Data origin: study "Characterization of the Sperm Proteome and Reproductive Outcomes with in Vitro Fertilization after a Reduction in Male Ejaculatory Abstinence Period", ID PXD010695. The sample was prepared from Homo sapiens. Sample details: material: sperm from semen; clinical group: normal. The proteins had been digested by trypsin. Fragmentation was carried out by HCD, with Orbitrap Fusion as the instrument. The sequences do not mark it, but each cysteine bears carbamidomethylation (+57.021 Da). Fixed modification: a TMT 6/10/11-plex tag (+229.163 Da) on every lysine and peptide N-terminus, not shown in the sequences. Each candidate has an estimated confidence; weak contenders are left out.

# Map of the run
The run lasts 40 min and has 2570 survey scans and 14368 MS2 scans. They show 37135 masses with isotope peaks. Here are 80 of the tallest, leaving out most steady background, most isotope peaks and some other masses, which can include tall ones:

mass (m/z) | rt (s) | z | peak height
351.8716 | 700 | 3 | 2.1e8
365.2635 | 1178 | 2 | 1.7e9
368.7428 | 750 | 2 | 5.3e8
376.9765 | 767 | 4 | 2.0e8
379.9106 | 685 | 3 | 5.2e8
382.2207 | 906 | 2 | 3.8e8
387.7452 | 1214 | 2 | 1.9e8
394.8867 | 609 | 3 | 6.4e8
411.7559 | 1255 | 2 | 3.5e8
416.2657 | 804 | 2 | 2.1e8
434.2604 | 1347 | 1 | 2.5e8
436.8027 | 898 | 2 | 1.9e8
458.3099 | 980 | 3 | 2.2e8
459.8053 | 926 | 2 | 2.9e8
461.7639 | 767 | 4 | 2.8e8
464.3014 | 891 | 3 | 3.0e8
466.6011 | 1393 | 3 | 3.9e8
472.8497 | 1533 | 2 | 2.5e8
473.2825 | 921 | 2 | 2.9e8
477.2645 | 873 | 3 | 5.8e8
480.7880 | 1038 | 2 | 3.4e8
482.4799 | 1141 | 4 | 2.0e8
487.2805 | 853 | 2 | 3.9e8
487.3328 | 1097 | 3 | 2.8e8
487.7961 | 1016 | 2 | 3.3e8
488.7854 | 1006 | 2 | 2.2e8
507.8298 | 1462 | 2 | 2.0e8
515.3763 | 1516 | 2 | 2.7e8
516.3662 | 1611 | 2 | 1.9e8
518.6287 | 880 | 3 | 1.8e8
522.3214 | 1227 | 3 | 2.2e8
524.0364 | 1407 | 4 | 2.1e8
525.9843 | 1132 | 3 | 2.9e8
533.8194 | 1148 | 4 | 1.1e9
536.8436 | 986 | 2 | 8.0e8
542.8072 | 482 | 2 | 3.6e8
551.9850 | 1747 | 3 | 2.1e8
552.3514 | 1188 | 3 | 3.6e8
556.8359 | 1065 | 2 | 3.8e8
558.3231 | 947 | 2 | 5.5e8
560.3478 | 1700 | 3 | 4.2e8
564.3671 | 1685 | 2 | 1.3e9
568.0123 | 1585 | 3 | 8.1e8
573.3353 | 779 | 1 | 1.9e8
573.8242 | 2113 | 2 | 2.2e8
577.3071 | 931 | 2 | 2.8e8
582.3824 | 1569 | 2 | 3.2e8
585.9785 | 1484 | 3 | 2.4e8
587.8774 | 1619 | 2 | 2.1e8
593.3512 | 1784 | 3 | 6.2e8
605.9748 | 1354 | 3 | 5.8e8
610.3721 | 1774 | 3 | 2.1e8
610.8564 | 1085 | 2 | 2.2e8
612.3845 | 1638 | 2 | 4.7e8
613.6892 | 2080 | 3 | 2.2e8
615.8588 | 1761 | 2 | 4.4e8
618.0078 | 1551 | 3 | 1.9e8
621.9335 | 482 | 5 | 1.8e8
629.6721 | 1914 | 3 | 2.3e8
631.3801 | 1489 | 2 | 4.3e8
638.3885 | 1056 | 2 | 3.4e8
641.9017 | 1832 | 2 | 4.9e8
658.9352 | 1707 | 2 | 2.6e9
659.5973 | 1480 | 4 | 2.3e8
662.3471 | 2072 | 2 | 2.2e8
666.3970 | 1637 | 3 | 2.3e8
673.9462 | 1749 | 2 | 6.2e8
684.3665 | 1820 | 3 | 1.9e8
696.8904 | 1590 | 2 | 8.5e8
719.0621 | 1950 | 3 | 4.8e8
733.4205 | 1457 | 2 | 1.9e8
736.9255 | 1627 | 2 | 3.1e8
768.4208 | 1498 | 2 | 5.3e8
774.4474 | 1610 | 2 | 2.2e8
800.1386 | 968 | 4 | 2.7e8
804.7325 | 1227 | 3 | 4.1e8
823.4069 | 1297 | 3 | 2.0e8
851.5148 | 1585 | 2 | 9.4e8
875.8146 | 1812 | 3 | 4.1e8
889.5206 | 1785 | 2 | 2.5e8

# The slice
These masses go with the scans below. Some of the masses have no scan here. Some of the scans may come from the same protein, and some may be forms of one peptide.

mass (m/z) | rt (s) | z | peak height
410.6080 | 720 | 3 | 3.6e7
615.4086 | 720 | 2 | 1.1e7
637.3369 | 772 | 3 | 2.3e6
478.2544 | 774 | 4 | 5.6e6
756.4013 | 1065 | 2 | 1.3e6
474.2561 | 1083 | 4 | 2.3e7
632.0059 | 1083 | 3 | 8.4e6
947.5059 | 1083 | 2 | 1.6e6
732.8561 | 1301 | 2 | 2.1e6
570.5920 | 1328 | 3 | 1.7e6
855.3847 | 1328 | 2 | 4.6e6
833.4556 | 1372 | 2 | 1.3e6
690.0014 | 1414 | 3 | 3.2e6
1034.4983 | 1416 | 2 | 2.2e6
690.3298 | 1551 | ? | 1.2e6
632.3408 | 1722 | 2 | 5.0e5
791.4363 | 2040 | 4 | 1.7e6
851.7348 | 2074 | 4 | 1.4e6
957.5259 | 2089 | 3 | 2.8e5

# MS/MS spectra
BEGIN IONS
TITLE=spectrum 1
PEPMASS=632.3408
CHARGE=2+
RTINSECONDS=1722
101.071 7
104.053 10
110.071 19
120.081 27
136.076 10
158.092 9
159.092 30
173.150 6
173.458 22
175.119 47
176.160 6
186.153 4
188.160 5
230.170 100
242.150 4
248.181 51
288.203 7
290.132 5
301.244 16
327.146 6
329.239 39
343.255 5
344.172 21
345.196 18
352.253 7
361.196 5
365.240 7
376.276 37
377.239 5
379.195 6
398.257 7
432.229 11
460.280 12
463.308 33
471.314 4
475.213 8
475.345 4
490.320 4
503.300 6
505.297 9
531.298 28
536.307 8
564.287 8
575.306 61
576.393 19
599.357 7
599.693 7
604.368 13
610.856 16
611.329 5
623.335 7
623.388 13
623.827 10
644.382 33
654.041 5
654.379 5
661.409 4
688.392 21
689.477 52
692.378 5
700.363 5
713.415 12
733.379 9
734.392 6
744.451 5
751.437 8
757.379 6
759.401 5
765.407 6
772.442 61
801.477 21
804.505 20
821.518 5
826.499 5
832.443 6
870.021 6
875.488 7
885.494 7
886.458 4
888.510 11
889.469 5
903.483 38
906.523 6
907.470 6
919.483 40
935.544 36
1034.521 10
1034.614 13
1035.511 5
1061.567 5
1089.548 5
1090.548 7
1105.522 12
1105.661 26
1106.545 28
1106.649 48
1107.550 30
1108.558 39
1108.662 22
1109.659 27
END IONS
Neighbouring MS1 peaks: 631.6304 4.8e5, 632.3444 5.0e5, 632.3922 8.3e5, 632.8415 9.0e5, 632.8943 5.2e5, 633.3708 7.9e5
Rank 1: DSVLQMWR
Posterior probability: 0.99
Labelled peaks:
101.071,immonium Q
104.053,immonium M
158.092,y1-NH3
159.092,immonium W
175.119,y1
230.170,intact tag
344.172,y2-NH3
345.196,b1
361.196,y2
432.229,b2
475.213,y3-NH3
503.300,a3
531.298,b3
623.335,p-H2O^2
623.827,p-NH3^2
644.382,b4
733.379,y5
772.442,b5
832.443,y6
875.488,a6
886.458,b6-NH3
903.483,b6
919.483,y7
1061.567,a7
1089.548,b7

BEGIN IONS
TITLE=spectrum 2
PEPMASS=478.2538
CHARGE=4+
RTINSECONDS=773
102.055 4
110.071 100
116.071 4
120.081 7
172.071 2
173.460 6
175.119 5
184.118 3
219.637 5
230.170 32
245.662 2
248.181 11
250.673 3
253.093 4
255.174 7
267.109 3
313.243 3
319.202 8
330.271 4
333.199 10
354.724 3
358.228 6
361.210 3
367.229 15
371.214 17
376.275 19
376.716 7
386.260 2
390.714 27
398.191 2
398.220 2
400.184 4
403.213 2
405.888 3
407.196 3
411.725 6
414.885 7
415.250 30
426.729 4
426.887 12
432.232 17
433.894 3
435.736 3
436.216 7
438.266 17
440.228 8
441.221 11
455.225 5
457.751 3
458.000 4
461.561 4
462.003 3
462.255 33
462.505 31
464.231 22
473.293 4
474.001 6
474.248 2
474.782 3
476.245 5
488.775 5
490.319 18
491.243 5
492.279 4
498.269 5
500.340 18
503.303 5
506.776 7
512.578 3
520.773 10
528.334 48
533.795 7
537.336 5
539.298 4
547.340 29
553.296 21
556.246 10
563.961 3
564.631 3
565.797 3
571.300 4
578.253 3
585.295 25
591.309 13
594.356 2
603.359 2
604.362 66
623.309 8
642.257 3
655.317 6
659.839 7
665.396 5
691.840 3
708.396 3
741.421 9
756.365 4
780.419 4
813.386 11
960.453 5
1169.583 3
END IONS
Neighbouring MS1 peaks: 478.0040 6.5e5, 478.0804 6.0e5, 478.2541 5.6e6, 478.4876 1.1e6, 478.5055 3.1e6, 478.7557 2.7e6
Rank 1: QGIHDM(+15.99)LEHGGNK
Posterior probability: 0.99
Labelled peaks:
102.055,immonium E
110.071,immonium H
172.071,internal GN
230.170,intact tag
245.662,y2^2
253.093,internal HD
267.109,internal EH
333.199,b4^2
358.228,b1
371.214,y5^2
376.275,y1
390.714,b5^2
398.220,b2-NH3
415.250,b2
426.729,y6-H2O^2
435.736,y6^2
436.216,b9^3
455.225,b10^3
461.561,y10^3
462.255,p-CH4SO^4
462.505,p-CH4SO^4 iso1
464.231,b6^2
473.293,y2-NH3
474.001,p-NH3^4
474.248,p-NH3^4 iso1
490.319,y2
492.279,y7^2
500.340,a3
520.773,b7^2
528.334,b3
533.795,y8-CH4SO^2
547.340,y3
565.797,y8^2
585.295,b8^2
591.309,y9-CH4SO^2
604.362,y4
623.309,y9^2
659.839,y10-CH4SO^2
665.396,b4
691.840,y10^2
741.421,y5
780.419,b5
1169.583,b8

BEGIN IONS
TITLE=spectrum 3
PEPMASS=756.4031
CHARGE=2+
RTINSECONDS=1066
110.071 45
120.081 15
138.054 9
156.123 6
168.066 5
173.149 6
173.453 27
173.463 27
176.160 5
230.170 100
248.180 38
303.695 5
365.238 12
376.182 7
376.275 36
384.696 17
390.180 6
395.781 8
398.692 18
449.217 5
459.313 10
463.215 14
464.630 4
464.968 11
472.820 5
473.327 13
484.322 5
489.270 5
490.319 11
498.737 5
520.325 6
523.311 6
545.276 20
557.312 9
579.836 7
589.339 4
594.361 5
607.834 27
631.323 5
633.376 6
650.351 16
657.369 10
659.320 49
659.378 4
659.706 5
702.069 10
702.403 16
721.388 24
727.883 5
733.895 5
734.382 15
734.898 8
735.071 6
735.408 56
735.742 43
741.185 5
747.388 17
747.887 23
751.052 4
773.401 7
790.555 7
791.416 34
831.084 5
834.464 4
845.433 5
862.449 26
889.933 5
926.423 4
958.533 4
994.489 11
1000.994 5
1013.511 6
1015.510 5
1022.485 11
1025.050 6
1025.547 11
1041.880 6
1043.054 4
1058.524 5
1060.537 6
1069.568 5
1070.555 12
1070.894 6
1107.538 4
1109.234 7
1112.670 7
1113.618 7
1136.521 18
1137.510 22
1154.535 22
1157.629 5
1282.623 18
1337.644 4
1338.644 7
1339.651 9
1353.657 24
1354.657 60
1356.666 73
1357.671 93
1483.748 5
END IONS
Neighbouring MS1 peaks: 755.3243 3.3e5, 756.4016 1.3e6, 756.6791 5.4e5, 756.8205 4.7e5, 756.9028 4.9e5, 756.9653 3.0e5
Rank 1: unidentified

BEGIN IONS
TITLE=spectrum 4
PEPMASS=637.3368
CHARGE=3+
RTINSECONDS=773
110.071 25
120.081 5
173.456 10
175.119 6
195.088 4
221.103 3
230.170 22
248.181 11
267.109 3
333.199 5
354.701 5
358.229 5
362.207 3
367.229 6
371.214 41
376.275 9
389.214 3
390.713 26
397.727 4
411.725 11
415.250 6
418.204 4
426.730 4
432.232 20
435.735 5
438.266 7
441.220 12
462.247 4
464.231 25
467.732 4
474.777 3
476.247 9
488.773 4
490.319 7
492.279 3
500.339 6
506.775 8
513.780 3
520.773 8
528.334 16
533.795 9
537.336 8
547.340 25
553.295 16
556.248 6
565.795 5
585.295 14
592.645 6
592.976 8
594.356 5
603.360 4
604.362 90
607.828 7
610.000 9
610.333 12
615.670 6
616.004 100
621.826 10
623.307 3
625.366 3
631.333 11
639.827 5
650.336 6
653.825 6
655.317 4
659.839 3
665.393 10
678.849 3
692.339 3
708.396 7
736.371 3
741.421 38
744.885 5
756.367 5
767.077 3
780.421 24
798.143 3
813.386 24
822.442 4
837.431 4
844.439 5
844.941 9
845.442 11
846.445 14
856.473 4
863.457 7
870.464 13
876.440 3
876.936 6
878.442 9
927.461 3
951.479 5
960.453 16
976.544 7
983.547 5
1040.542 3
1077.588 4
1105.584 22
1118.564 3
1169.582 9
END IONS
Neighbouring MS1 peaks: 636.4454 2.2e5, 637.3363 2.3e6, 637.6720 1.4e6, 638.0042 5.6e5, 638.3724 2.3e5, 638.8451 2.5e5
Same neutral mass as scan 2, in a different charge state and at about the same time. The peaks in common include scan 2's y3, y4, y5, y5^2, y6^2, y7^2, y8^2 and y9^2.
Rank 1: QGIHDM(+15.99)LEHGGNK
Posterior probability: 0.99
Labelled peaks:
110.071,immonium H
195.088,internal HG
230.170,intact tag
267.109,internal EH
333.199,b4^2
358.229,b1
371.214,y5^2
376.275,y1
390.713,b5^2
415.250,b2
426.730,y6-H2O^2
435.735,y6^2
464.231,b6^2
490.319,y2
492.279,y7^2
500.339,a3
520.773,b7^2
528.334,b3
533.795,y8-CH4SO^2
547.340,y3
565.795,y8^2
585.295,b8^2
604.362,y4
616.004,p-CH4SO^3
623.307,y9^2
631.333,p-H2O^3
653.825,b9^2
665.393,b4
741.421,y5
780.421,b5
863.457,b6-CH4SO
870.464,y6
927.461,b6
976.544,b7-CH4SO
983.547,y7
1040.542,b7
1105.584,b8-CH4SO
1169.582,b8

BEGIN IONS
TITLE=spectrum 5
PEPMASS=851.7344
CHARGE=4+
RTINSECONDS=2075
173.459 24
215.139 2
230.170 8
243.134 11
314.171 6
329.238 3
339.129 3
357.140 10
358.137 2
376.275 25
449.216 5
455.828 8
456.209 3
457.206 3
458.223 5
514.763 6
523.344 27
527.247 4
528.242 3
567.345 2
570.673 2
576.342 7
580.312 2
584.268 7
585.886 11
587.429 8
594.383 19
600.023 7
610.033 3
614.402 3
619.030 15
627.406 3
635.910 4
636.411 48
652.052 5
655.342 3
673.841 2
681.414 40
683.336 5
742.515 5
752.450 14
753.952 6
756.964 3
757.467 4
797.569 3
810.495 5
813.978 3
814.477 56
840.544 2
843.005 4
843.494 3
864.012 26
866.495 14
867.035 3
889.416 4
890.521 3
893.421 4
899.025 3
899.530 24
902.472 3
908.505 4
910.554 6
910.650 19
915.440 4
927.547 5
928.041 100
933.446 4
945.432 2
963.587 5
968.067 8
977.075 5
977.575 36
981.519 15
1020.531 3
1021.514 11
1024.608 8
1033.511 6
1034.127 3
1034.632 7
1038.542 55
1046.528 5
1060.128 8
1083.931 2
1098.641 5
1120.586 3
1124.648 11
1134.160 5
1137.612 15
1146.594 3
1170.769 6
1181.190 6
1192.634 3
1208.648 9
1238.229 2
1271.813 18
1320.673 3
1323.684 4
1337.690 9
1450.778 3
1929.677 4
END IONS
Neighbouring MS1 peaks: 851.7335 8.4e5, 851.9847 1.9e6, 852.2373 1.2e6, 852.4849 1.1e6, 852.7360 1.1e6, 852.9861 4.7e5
Rank 1: KPLLPYTPGSDVAGVIEAVGDNASAFK
Posterior probability: 0.99
Labelled peaks:
215.139,internal IE-CO
230.170,intact tag
243.134,internal IE
314.171,internal IEA
357.140,internal PGSD
358.137,internal GDNA
376.275,y1
455.828,b4^2
456.209,internal PGSDV
523.344,y2
527.247,internal PGSDVA
585.886,b6^2
587.429,b1
594.383,y3
627.406,b7-H2O^2
636.411,b7^2
681.414,y4
752.450,y5
756.964,b10^2
757.467,b10^2 iso1
797.569,b3
814.477,b11^2
864.012,b12^2
866.495,y6
890.521,b13-H2O^2
899.530,b13^2
910.650,b4
928.041,b14^2
977.575,b15^2
981.519,y7
1020.531,y8-H2O
1021.514,y8-NH3
1038.542,y8
1098.641,b17^2
1120.586,y9-NH3
1134.160,b18^2
1137.612,y9
1170.769,b6
1208.648,y10
1271.813,b7
1320.673,y11-NH3
1337.690,y11
1450.778,y12

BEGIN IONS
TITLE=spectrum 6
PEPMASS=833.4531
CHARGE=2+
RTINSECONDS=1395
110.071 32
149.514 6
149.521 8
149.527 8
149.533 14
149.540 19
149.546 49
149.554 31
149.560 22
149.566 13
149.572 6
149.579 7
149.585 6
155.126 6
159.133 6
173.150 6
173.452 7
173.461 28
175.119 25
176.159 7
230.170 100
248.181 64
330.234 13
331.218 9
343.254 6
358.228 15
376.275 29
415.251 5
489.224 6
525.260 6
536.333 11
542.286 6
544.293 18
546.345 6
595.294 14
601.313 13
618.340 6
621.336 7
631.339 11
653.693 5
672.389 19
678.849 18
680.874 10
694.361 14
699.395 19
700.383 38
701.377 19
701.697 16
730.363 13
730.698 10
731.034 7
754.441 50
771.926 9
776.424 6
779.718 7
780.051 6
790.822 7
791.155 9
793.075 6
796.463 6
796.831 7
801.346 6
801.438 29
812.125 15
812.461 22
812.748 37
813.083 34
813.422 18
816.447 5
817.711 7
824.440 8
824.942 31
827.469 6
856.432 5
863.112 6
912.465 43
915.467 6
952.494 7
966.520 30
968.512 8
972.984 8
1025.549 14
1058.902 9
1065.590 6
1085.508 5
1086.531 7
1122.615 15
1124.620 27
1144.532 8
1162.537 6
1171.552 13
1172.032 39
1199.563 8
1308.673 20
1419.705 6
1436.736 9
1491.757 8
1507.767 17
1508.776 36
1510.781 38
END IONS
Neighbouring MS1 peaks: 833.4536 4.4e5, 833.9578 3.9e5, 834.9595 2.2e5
Rank 1: QGEGVPDLVHVMR
Posterior probability: 0.99
Labelled peaks:
110.071,immonium H
175.119,y1
230.170,intact tag
330.234,a1
358.228,b1
415.251,b2
525.260,y4-NH3
542.286,y4
544.293,b3
601.313,b4
631.339,b10^2
672.389,a5
680.874,b11^2
700.383,b5
754.441,y6
824.440,p-H2O^2
824.942,p-NH3^2
912.465,b7
966.520,y8
1025.549,b8
1065.590,y9
1122.615,y10
1124.620,b9
1308.673,y12

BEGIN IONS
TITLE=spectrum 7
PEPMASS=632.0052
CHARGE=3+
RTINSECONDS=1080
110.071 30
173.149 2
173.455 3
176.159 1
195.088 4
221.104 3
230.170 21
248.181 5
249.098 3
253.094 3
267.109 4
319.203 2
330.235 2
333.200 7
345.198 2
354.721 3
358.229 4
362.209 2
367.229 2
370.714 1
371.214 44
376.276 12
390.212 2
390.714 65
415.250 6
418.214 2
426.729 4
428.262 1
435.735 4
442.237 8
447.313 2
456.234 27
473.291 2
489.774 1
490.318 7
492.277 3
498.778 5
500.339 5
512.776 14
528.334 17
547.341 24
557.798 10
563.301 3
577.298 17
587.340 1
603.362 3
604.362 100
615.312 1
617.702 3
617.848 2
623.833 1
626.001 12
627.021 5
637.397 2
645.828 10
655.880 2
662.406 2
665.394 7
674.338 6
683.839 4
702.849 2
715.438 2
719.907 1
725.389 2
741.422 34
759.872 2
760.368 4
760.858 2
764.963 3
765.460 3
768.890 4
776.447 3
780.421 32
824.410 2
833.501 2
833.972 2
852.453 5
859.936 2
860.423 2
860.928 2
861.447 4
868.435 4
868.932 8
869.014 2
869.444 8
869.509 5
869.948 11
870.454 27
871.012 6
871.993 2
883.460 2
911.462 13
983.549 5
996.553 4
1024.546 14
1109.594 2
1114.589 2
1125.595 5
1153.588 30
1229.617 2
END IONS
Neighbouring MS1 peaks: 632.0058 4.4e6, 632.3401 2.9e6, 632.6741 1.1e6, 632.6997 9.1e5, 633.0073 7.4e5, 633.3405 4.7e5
Against scan 2, this peptide measures about 15.99 Da lighter. Shared peaks include scan 2's y1, y2, y3, y4, y5, y5^2, y6^2 and y7^2. Shifted by that mass, divided by the ion's charge: that scan's b6^2 to 456.234, b7^2 to 512.776, b8 to 1153.588, b8^2 to 577.298, y8^2 to 557.798.
Rank 1: QGIHDMLEHGGNK
Posterior probability: 0.99
Labelled peaks:
110.071,immonium H
195.088,internal HG
230.170,intact tag
249.098,internal EH-H2O
253.094,internal HD
267.109,internal EH
330.235,a1
333.200,b4^2
358.229,b1
371.214,y5^2
376.276,y1
390.714,b5^2
415.250,b2
426.729,y6-H2O^2
435.735,y6^2
456.234,b6^2
473.291,y2-NH3
490.318,y2
492.277,y7^2
500.339,a3
512.776,b7^2
528.334,b3
547.341,y3
557.798,y8^2
577.298,b8^2
587.340,y4-NH3
604.362,y4
615.312,y9^2
626.001,p-H2O^3
637.397,a4
645.828,b9^2
665.394,b4
674.338,b10^2
683.839,y10^2
702.849,b11^2
741.422,y5
759.872,b12^2
760.368,b12^2 iso1
768.890,y12^2
780.421,b5
852.453,y6-H2O
911.462,b6
983.549,y7
996.553,a7
1024.546,b7
1114.589,y8
1125.595,a8
1153.588,b8
1229.617,y9

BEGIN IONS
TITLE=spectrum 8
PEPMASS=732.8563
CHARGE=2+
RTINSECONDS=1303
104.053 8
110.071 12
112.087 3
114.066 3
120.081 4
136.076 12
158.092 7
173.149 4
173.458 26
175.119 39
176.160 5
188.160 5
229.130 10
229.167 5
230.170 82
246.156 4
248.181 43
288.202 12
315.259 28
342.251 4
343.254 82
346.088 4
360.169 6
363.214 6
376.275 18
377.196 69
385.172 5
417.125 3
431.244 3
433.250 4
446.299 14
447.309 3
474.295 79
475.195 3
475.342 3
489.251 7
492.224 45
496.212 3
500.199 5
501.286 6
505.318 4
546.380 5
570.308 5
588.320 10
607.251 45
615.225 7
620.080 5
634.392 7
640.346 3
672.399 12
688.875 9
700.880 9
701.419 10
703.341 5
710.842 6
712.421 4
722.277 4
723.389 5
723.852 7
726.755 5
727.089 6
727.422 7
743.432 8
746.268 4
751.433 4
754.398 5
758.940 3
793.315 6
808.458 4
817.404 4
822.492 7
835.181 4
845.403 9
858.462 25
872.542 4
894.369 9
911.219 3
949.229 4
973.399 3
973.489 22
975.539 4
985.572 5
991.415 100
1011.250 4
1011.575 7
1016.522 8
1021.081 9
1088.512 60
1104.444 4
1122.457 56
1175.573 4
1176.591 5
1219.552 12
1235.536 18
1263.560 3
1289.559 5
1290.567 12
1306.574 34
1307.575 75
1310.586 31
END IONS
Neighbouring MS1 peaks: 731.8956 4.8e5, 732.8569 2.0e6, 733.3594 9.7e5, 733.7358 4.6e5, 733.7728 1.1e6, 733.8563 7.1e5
Rank 1: LMPTADDDMAR
Posterior probability: 0.99
Labelled peaks:
104.053,immonium M
112.087,immonium R-NH3
158.092,y1-NH3
175.119,y1
229.130,y2-NH3
230.170,intact tag
246.156,y2
315.259,a1
343.254,b1
346.088,internal DDD
360.169,y3-NH3
377.196,y3
385.172,internal PTAD
417.125,internal ADDD
446.299,a2
474.295,b2
475.195,y4-NH3
492.224,y4
496.212,y9^2
500.199,internal PTADD
607.251,y5
615.225,internal PTADDD
672.399,b4
722.277,y6
723.852,p-H2O^2
743.432,b5
793.315,y7
858.462,b6
894.369,y8
973.399,y9-H2O
973.489,b7
991.415,y9
1088.512,b8
1104.444,y10-H2O
1122.457,y10
1219.552,b9

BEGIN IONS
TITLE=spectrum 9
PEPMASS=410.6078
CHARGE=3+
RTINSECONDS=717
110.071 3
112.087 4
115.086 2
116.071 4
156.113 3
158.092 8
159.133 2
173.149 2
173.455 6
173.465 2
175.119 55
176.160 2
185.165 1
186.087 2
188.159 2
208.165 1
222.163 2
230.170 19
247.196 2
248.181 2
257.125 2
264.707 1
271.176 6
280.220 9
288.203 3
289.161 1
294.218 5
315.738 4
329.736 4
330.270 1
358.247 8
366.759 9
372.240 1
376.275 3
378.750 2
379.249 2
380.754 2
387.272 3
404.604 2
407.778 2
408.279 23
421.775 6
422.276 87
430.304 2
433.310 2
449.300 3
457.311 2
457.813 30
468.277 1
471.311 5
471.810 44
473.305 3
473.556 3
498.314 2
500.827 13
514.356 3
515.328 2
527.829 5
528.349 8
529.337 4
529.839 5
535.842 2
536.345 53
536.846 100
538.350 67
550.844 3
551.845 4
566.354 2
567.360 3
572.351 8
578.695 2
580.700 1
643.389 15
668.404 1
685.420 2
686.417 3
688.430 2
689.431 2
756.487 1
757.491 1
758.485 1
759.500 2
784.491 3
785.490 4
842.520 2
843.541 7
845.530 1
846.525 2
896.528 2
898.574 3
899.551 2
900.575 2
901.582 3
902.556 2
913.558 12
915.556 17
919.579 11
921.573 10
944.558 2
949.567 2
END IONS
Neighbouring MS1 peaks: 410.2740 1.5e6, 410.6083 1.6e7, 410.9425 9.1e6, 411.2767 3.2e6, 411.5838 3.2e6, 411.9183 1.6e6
Rank 1: KAGQVIR
Posterior probability: 0.99
Labelled peaks:
112.087,immonium R-NH3
158.092,y1-NH3
175.119,y1
230.170,intact tag
257.125,internal AGQ
271.176,y2-NH3
288.203,y2
294.218,b1^2
329.736,b2^2
358.247,b3^2
387.272,y3
404.604,p-H2O^3
422.276,b4^2
471.810,b5^2
515.328,y4
528.349,b6^2
572.351,y5
643.389,y6
843.541,b4

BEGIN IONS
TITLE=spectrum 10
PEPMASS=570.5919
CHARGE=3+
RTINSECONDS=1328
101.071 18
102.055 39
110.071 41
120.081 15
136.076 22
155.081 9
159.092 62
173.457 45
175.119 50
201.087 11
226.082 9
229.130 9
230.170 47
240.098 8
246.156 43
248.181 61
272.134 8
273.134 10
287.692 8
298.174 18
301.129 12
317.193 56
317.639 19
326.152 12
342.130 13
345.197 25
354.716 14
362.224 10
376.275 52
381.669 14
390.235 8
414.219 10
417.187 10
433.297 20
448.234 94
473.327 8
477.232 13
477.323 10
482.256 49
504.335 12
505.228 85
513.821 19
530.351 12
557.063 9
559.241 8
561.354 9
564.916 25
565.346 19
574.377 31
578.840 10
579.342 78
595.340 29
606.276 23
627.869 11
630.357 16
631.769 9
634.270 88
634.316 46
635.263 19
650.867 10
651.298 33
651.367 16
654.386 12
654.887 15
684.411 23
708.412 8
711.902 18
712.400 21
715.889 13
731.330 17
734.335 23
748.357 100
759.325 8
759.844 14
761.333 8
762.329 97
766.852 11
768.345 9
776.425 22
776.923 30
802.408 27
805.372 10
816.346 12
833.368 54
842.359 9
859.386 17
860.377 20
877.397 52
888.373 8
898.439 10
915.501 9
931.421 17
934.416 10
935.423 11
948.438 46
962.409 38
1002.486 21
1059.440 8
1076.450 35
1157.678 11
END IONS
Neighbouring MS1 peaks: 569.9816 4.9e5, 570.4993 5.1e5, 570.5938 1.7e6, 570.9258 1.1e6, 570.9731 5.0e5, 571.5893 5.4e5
Rank 1: DCEQAENWMAAR
Posterior probability: 0.99
Labelled peaks:
101.071,immonium Q
102.055,immonium E
159.092,immonium W
175.119,y1
201.087,internal AE
229.130,y2-NH3
230.170,intact tag
246.156,y2
273.134,internal NW-CO
301.129,internal NW
317.193,y3
345.197,b1
448.234,y4
477.232,a2
505.228,b2
564.916,p-NH3^3
606.276,a3
634.270,b3
634.316,y5
731.330,y6-NH3
734.335,a4
748.357,y6
762.329,b4
805.372,a5
816.346,b5-NH3
833.368,b5
859.386,y7-H2O
860.377,y7-NH3
877.397,y7
934.416,a6
935.423,a6 iso1
948.438,y8
962.409,b6
1076.450,b7

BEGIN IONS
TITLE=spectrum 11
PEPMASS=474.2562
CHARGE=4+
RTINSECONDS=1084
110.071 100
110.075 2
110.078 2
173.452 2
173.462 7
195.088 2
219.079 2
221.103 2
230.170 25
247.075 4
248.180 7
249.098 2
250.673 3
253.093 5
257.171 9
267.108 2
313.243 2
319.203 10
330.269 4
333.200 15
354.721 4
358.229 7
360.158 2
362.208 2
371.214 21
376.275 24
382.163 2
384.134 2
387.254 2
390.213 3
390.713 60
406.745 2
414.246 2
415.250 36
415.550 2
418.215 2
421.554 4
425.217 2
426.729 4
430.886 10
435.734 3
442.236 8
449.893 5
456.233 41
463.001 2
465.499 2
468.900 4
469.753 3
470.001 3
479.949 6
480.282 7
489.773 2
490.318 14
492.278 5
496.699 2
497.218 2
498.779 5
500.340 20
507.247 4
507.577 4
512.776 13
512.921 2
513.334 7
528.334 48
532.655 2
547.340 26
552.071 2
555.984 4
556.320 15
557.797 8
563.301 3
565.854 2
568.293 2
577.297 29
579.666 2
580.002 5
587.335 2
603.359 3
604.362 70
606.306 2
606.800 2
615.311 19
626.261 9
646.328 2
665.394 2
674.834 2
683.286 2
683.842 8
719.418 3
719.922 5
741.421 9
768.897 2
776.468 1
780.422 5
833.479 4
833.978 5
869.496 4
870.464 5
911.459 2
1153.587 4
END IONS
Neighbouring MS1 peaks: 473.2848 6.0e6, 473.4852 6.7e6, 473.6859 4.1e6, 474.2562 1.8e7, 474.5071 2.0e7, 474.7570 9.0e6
The same neutral mass as scan 7, at another charge and at about the same time. Shared peaks include that scan's y5, y5^2, y6^2, y7^2, y8^2, y9^2, y10^2 and y12^2.
Rank 1: QGIHDMLEHGGNK
Posterior probability: 0.99
Labelled peaks:
110.071,immonium H
195.088,internal HG
219.079,internal DM-CO
230.170,intact tag
247.075,internal DM
249.098,internal EH-H2O
253.093,internal HD
267.108,internal EH
333.200,b4^2
358.229,b1
360.158,internal DML
371.214,y5^2
376.275,y1
384.134,internal HDM
387.254,a2
390.713,b5^2
415.250,b2
426.729,y6-H2O^2
430.886,b9^3
435.734,y6^2
449.893,b10^3
456.233,b6^2
468.900,b11^3
469.753,p-H2O^4
470.001,p-NH3^4
490.318,y2
492.278,y7^2
497.218,internal IHDM
500.340,a3
512.776,b7^2
528.334,b3
547.340,y3
557.797,y8^2
568.293,b8-H2O^2
577.297,b8^2
587.335,y4-NH3
604.362,y4
606.306,y9-H2O^2
606.800,y9-NH3^2
615.311,y9^2
665.394,b4
674.834,y10-H2O^2
683.842,y10^2
741.421,y5
768.897,y12^2
780.422,b5
870.464,y6
911.459,b6
1153.587,b8

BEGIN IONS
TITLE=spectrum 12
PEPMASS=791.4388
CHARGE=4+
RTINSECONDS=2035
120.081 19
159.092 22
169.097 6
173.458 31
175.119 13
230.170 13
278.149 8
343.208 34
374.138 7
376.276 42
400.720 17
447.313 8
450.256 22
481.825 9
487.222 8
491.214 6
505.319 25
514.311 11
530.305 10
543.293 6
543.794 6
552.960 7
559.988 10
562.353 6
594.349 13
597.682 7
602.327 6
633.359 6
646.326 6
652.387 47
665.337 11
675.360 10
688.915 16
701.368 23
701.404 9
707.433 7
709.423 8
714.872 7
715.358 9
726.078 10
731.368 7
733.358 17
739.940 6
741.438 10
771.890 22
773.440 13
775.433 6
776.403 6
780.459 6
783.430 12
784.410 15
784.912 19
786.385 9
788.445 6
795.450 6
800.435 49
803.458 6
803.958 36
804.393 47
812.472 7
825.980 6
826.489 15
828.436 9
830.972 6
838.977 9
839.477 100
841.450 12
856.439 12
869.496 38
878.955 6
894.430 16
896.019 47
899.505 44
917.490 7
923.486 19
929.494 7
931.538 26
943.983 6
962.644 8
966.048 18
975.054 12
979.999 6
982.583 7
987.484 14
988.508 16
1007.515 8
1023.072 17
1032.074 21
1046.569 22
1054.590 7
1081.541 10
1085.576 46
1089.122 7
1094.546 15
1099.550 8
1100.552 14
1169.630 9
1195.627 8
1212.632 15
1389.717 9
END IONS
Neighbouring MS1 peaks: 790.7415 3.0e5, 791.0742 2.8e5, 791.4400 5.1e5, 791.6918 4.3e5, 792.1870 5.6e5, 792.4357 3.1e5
Rank 1: IYKVPSTETEALASNLMGM(+15.99)FEK
Posterior probability: 0.80
Not ruled out: IYKVPSTETEALASNLM(+15.99)GMFEK, 0.10
Same sequence; the site is what is uncertain.
Labelled peaks (top candidate):
120.081,immonium F
230.170,intact tag
376.276,y1
481.825,b4^2
505.319,y2
652.387,y3
688.915,b8^2
775.433,p-CH4SO^4
795.450,b10-NH3^2
803.958,b10^2
839.477,b11^2
856.439,y5
896.019,b12^2
923.486,y6-CH4SO
931.538,b13^2
962.644,b4
966.048,b14-H2O^2
975.054,b14^2
987.484,y6
1023.072,b15-H2O^2
1032.074,b15^2

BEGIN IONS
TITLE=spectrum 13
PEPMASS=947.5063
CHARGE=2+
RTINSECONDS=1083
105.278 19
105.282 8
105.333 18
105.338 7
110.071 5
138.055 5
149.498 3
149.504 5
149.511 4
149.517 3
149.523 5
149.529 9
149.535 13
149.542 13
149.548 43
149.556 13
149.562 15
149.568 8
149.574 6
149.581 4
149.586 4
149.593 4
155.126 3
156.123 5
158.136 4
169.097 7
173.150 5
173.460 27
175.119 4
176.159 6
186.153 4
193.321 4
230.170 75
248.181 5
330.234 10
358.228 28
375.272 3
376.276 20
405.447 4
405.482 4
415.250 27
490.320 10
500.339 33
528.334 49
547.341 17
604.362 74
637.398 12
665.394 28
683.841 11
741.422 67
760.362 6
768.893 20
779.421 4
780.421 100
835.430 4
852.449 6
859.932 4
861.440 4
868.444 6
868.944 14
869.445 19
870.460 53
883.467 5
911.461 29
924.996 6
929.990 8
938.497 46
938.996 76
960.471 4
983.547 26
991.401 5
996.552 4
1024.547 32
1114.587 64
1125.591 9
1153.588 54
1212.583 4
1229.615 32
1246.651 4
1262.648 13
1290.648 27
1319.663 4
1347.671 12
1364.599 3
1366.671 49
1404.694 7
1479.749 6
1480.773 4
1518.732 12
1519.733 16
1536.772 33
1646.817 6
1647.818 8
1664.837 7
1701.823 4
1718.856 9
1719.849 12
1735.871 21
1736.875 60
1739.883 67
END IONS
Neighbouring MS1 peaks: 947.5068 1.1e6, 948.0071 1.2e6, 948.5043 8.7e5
Same neutral mass as scan 11, at another charge and at about the same time. The peaks in common include that scan's y1, y2, y3, y4, y5, y6, y10^2 and y12^2.
Rank 1: QGIHDMLEHGGNK
Posterior probability: 0.99
Labelled peaks:
110.071,immonium H
230.170,intact tag
330.234,a1
358.228,b1
376.276,y1
415.250,b2
490.320,y2
500.339,a3
528.334,b3
547.341,y3
604.362,y4
637.398,a4
665.394,b4
683.841,y10^2
741.422,y5
768.893,y12^2
780.421,b5
852.449,y6-H2O
870.460,y6
883.467,a6
911.461,b6
938.497,p-H2O^2
938.996,p-NH3^2
983.547,y7
996.552,a7
1024.547,b7
1114.587,y8
1125.591,a8
1153.588,b8
1212.583,y9-NH3
1229.615,y9
1262.648,a9
1290.648,b9
1347.671,b10
1366.671,y10
1404.694,b11
1479.749,y11
1518.732,b12
1519.733,b12 iso1
1536.772,y12

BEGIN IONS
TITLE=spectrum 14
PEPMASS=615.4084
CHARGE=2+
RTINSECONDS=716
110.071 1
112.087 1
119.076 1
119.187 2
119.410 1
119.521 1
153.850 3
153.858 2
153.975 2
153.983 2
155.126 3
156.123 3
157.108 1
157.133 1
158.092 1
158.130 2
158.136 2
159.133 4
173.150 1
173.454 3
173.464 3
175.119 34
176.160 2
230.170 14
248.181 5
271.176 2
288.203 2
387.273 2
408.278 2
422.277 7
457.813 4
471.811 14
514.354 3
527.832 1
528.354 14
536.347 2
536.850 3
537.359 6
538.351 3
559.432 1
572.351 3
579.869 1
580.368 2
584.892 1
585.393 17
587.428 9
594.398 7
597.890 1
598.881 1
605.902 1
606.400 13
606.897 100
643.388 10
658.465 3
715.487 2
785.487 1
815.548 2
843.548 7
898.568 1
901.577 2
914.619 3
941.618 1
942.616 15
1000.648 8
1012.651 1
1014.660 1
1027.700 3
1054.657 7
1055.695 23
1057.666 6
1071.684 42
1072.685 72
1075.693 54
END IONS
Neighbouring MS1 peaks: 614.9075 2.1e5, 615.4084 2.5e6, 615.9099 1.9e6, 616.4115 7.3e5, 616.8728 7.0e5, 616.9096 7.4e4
Same neutral mass as scan 9, at another charge and at about the same time. Shared peaks include scan 9's b4^2, b5^2, b6^2, y1, y2, y3, y5 and y6.
Rank 1: KAGQVIR
Posterior probability: 0.99
Labelled peaks:
112.087,immonium R-NH3
157.108,y1-H2O
158.092,y1-NH3
175.119,y1
230.170,intact tag
271.176,y2-NH3
288.203,y2
387.273,y3
422.277,b4^2
471.811,b5^2
528.354,b6^2
559.432,a1
572.351,y5
587.428,b1
606.400,p-H2O^2
606.897,p-NH3^2
643.388,y6
658.465,b2
715.487,b3
815.548,a4
843.548,b4
914.619,a5
942.616,b5
1027.700,a6
1055.695,b6

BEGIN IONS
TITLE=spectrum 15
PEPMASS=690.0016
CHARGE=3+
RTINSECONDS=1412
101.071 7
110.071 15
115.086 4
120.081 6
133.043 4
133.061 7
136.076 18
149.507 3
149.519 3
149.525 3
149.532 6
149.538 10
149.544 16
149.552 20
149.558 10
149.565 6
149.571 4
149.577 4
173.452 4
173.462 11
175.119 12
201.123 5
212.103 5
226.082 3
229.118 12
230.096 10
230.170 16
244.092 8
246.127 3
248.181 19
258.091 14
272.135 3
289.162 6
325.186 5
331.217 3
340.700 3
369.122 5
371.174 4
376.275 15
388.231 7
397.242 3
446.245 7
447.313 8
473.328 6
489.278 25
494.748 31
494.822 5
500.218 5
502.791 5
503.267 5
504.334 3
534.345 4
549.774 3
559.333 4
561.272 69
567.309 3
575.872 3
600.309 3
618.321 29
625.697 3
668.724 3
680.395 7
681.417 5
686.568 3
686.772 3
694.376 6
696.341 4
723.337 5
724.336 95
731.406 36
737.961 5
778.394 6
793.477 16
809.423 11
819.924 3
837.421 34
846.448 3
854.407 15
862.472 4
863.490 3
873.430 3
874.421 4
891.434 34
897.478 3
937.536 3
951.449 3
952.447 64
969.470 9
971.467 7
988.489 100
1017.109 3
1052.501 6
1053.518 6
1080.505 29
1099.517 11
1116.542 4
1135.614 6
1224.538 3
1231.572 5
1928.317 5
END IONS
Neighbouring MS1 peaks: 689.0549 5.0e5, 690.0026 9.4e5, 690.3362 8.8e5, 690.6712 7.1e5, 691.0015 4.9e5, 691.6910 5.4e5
Rank 1: TDDYLDQPCLETVNR
Posterior probability: 0.99
Labelled peaks:
101.071,immonium Q
133.043,immonium C(cam)
136.076,immonium Y
175.119,y1
201.123,internal TV
229.118,internal LD
230.096,internal PC-CO
230.170,intact tag
244.092,internal DQ
258.091,internal PC
272.135,y2-NH3
289.162,y2
331.217,b1
371.174,internal PCL
388.231,y3
446.245,b2
489.278,y4
494.748,y8^2
500.218,internal PCLE
549.774,y9-H2O^2
561.272,b3
600.309,y5-H2O
618.321,y5
696.341,a4
724.336,b4
731.406,y6
809.423,a5
837.421,b5
873.430,y7-H2O
891.434,y7
952.447,b6
971.467,y8-NH3
988.489,y8
1080.505,b7
1099.517,y9-NH3
1116.542,y9
1231.572,y10

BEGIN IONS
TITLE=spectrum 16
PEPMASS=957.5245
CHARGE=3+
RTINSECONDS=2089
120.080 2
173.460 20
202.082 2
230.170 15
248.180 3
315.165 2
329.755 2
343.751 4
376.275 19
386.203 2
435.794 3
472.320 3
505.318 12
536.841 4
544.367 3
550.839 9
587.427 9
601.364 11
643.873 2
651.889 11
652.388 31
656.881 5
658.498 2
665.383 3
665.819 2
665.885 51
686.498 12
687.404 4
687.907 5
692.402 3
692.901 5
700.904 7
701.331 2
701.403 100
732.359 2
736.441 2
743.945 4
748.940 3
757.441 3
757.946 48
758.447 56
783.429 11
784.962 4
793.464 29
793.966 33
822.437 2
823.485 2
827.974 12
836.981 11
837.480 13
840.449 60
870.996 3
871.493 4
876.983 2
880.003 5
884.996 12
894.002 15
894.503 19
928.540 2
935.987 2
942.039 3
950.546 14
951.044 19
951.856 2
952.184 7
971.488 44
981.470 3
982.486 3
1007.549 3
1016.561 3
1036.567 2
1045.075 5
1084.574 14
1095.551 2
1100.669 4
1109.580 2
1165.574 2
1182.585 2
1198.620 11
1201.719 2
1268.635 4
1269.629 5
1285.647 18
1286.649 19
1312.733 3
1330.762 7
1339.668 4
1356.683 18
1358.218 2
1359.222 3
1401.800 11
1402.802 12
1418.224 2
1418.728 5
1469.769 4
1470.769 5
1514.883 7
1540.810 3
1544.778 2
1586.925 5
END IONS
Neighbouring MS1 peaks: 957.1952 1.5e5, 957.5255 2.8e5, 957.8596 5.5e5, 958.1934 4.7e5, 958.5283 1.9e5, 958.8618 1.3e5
Rank 1: KVPSTETEALASNLMGMFEK
Posterior probability: 0.99
Labelled peaks:
120.080,immonium F
202.082,internal SN
230.170,intact tag
315.165,internal SNL
343.751,b2^2
376.275,y1
386.203,internal LASN
435.794,b4^2
505.318,y2
550.839,b6^2
587.427,b1
601.364,b7^2
652.388,y3
656.881,b8-H2O^2
658.498,a2
665.885,b8^2
686.498,b2
692.402,b9-H2O^2
692.901,b9-H2O^2 iso1
701.403,b9^2
748.940,b10-H2O^2
757.946,b10^2
758.447,b10^2 iso1
783.429,y4
793.464,b11^2
793.966,b11^2 iso1
822.437,y5-H2O
827.974,b12-H2O^2
836.981,b12^2
837.480,b12^2 iso1
840.449,y5
884.996,b13-H2O^2
894.002,b13^2
894.503,b13^2 iso1
950.546,b14^2
951.044,b14^2 iso1
951.856,p-NH3^3
952.184,p-NH3^3 iso1
971.488,y6
1007.549,b15-NH3^2
1084.574,y7
1100.669,b6
1198.620,y8
1201.719,b7
1285.647,y9
1286.649,y9 iso1
1330.762,b8
1339.668,y10-NH3
1356.683,y10
1401.800,b9
1402.802,b9 iso1
1469.769,y11
1470.769,y11 iso1
1514.883,b10
1540.810,y12

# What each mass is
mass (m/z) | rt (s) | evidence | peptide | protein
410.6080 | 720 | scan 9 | KAGQVIR | GDI1
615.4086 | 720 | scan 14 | KAGQVIR | GDI1
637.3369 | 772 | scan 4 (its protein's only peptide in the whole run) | QGIHDM(+15.99)LEHGGNK | PACRG (rests on one peptide)
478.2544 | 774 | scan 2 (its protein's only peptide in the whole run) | QGIHDM(+15.99)LEHGGNK | PACRG (rests on one peptide)
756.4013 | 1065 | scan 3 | no label | -
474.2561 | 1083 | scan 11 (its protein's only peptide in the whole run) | QGIHDMLEHGGNK | PACRG (rests on one peptide)
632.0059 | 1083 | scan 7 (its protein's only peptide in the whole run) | QGIHDMLEHGGNK | PACRG (rests on one peptide)
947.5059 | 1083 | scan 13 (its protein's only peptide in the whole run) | QGIHDMLEHGGNK | PACRG (rests on one peptide)
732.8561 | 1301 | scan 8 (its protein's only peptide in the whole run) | LMPTADDDMAR | USP24 (rests on one peptide)
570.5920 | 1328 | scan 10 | DCEQAENWMAAR | SPTAN1
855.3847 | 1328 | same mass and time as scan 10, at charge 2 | DCEQAENWMAAR | SPTAN1
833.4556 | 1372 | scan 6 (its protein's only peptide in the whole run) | QGEGVPDLVHVMR | PPM1A (rests on one peptide)
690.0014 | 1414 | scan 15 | TDDYLDQPCLETVNR | GDI1
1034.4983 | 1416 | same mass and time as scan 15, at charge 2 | TDDYLDQPCLETVNR | GDI1
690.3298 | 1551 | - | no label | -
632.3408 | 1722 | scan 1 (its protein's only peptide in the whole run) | DSVLQMWR | TMEM177 (rests on one peptide)
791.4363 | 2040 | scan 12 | IYKVPSTETEALASNLMGM(+15.99)FEK (site uncertain) | GDI1
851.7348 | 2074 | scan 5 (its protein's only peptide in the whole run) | KPLLPYTPGSDVAGVIEAVGDNASAFK | CRYZ (rests on one peptide)
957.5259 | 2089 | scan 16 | KVPSTETEALASNLMGMFEK | GDI1

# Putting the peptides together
- Scans 9, 12, 14, 15 and 16: 4 peptides of Rab GDP dissociation inhibitor alpha (GDI1, P31150). These scans cover residues 116-137, 194-208 and 293-299 of its 447 residues.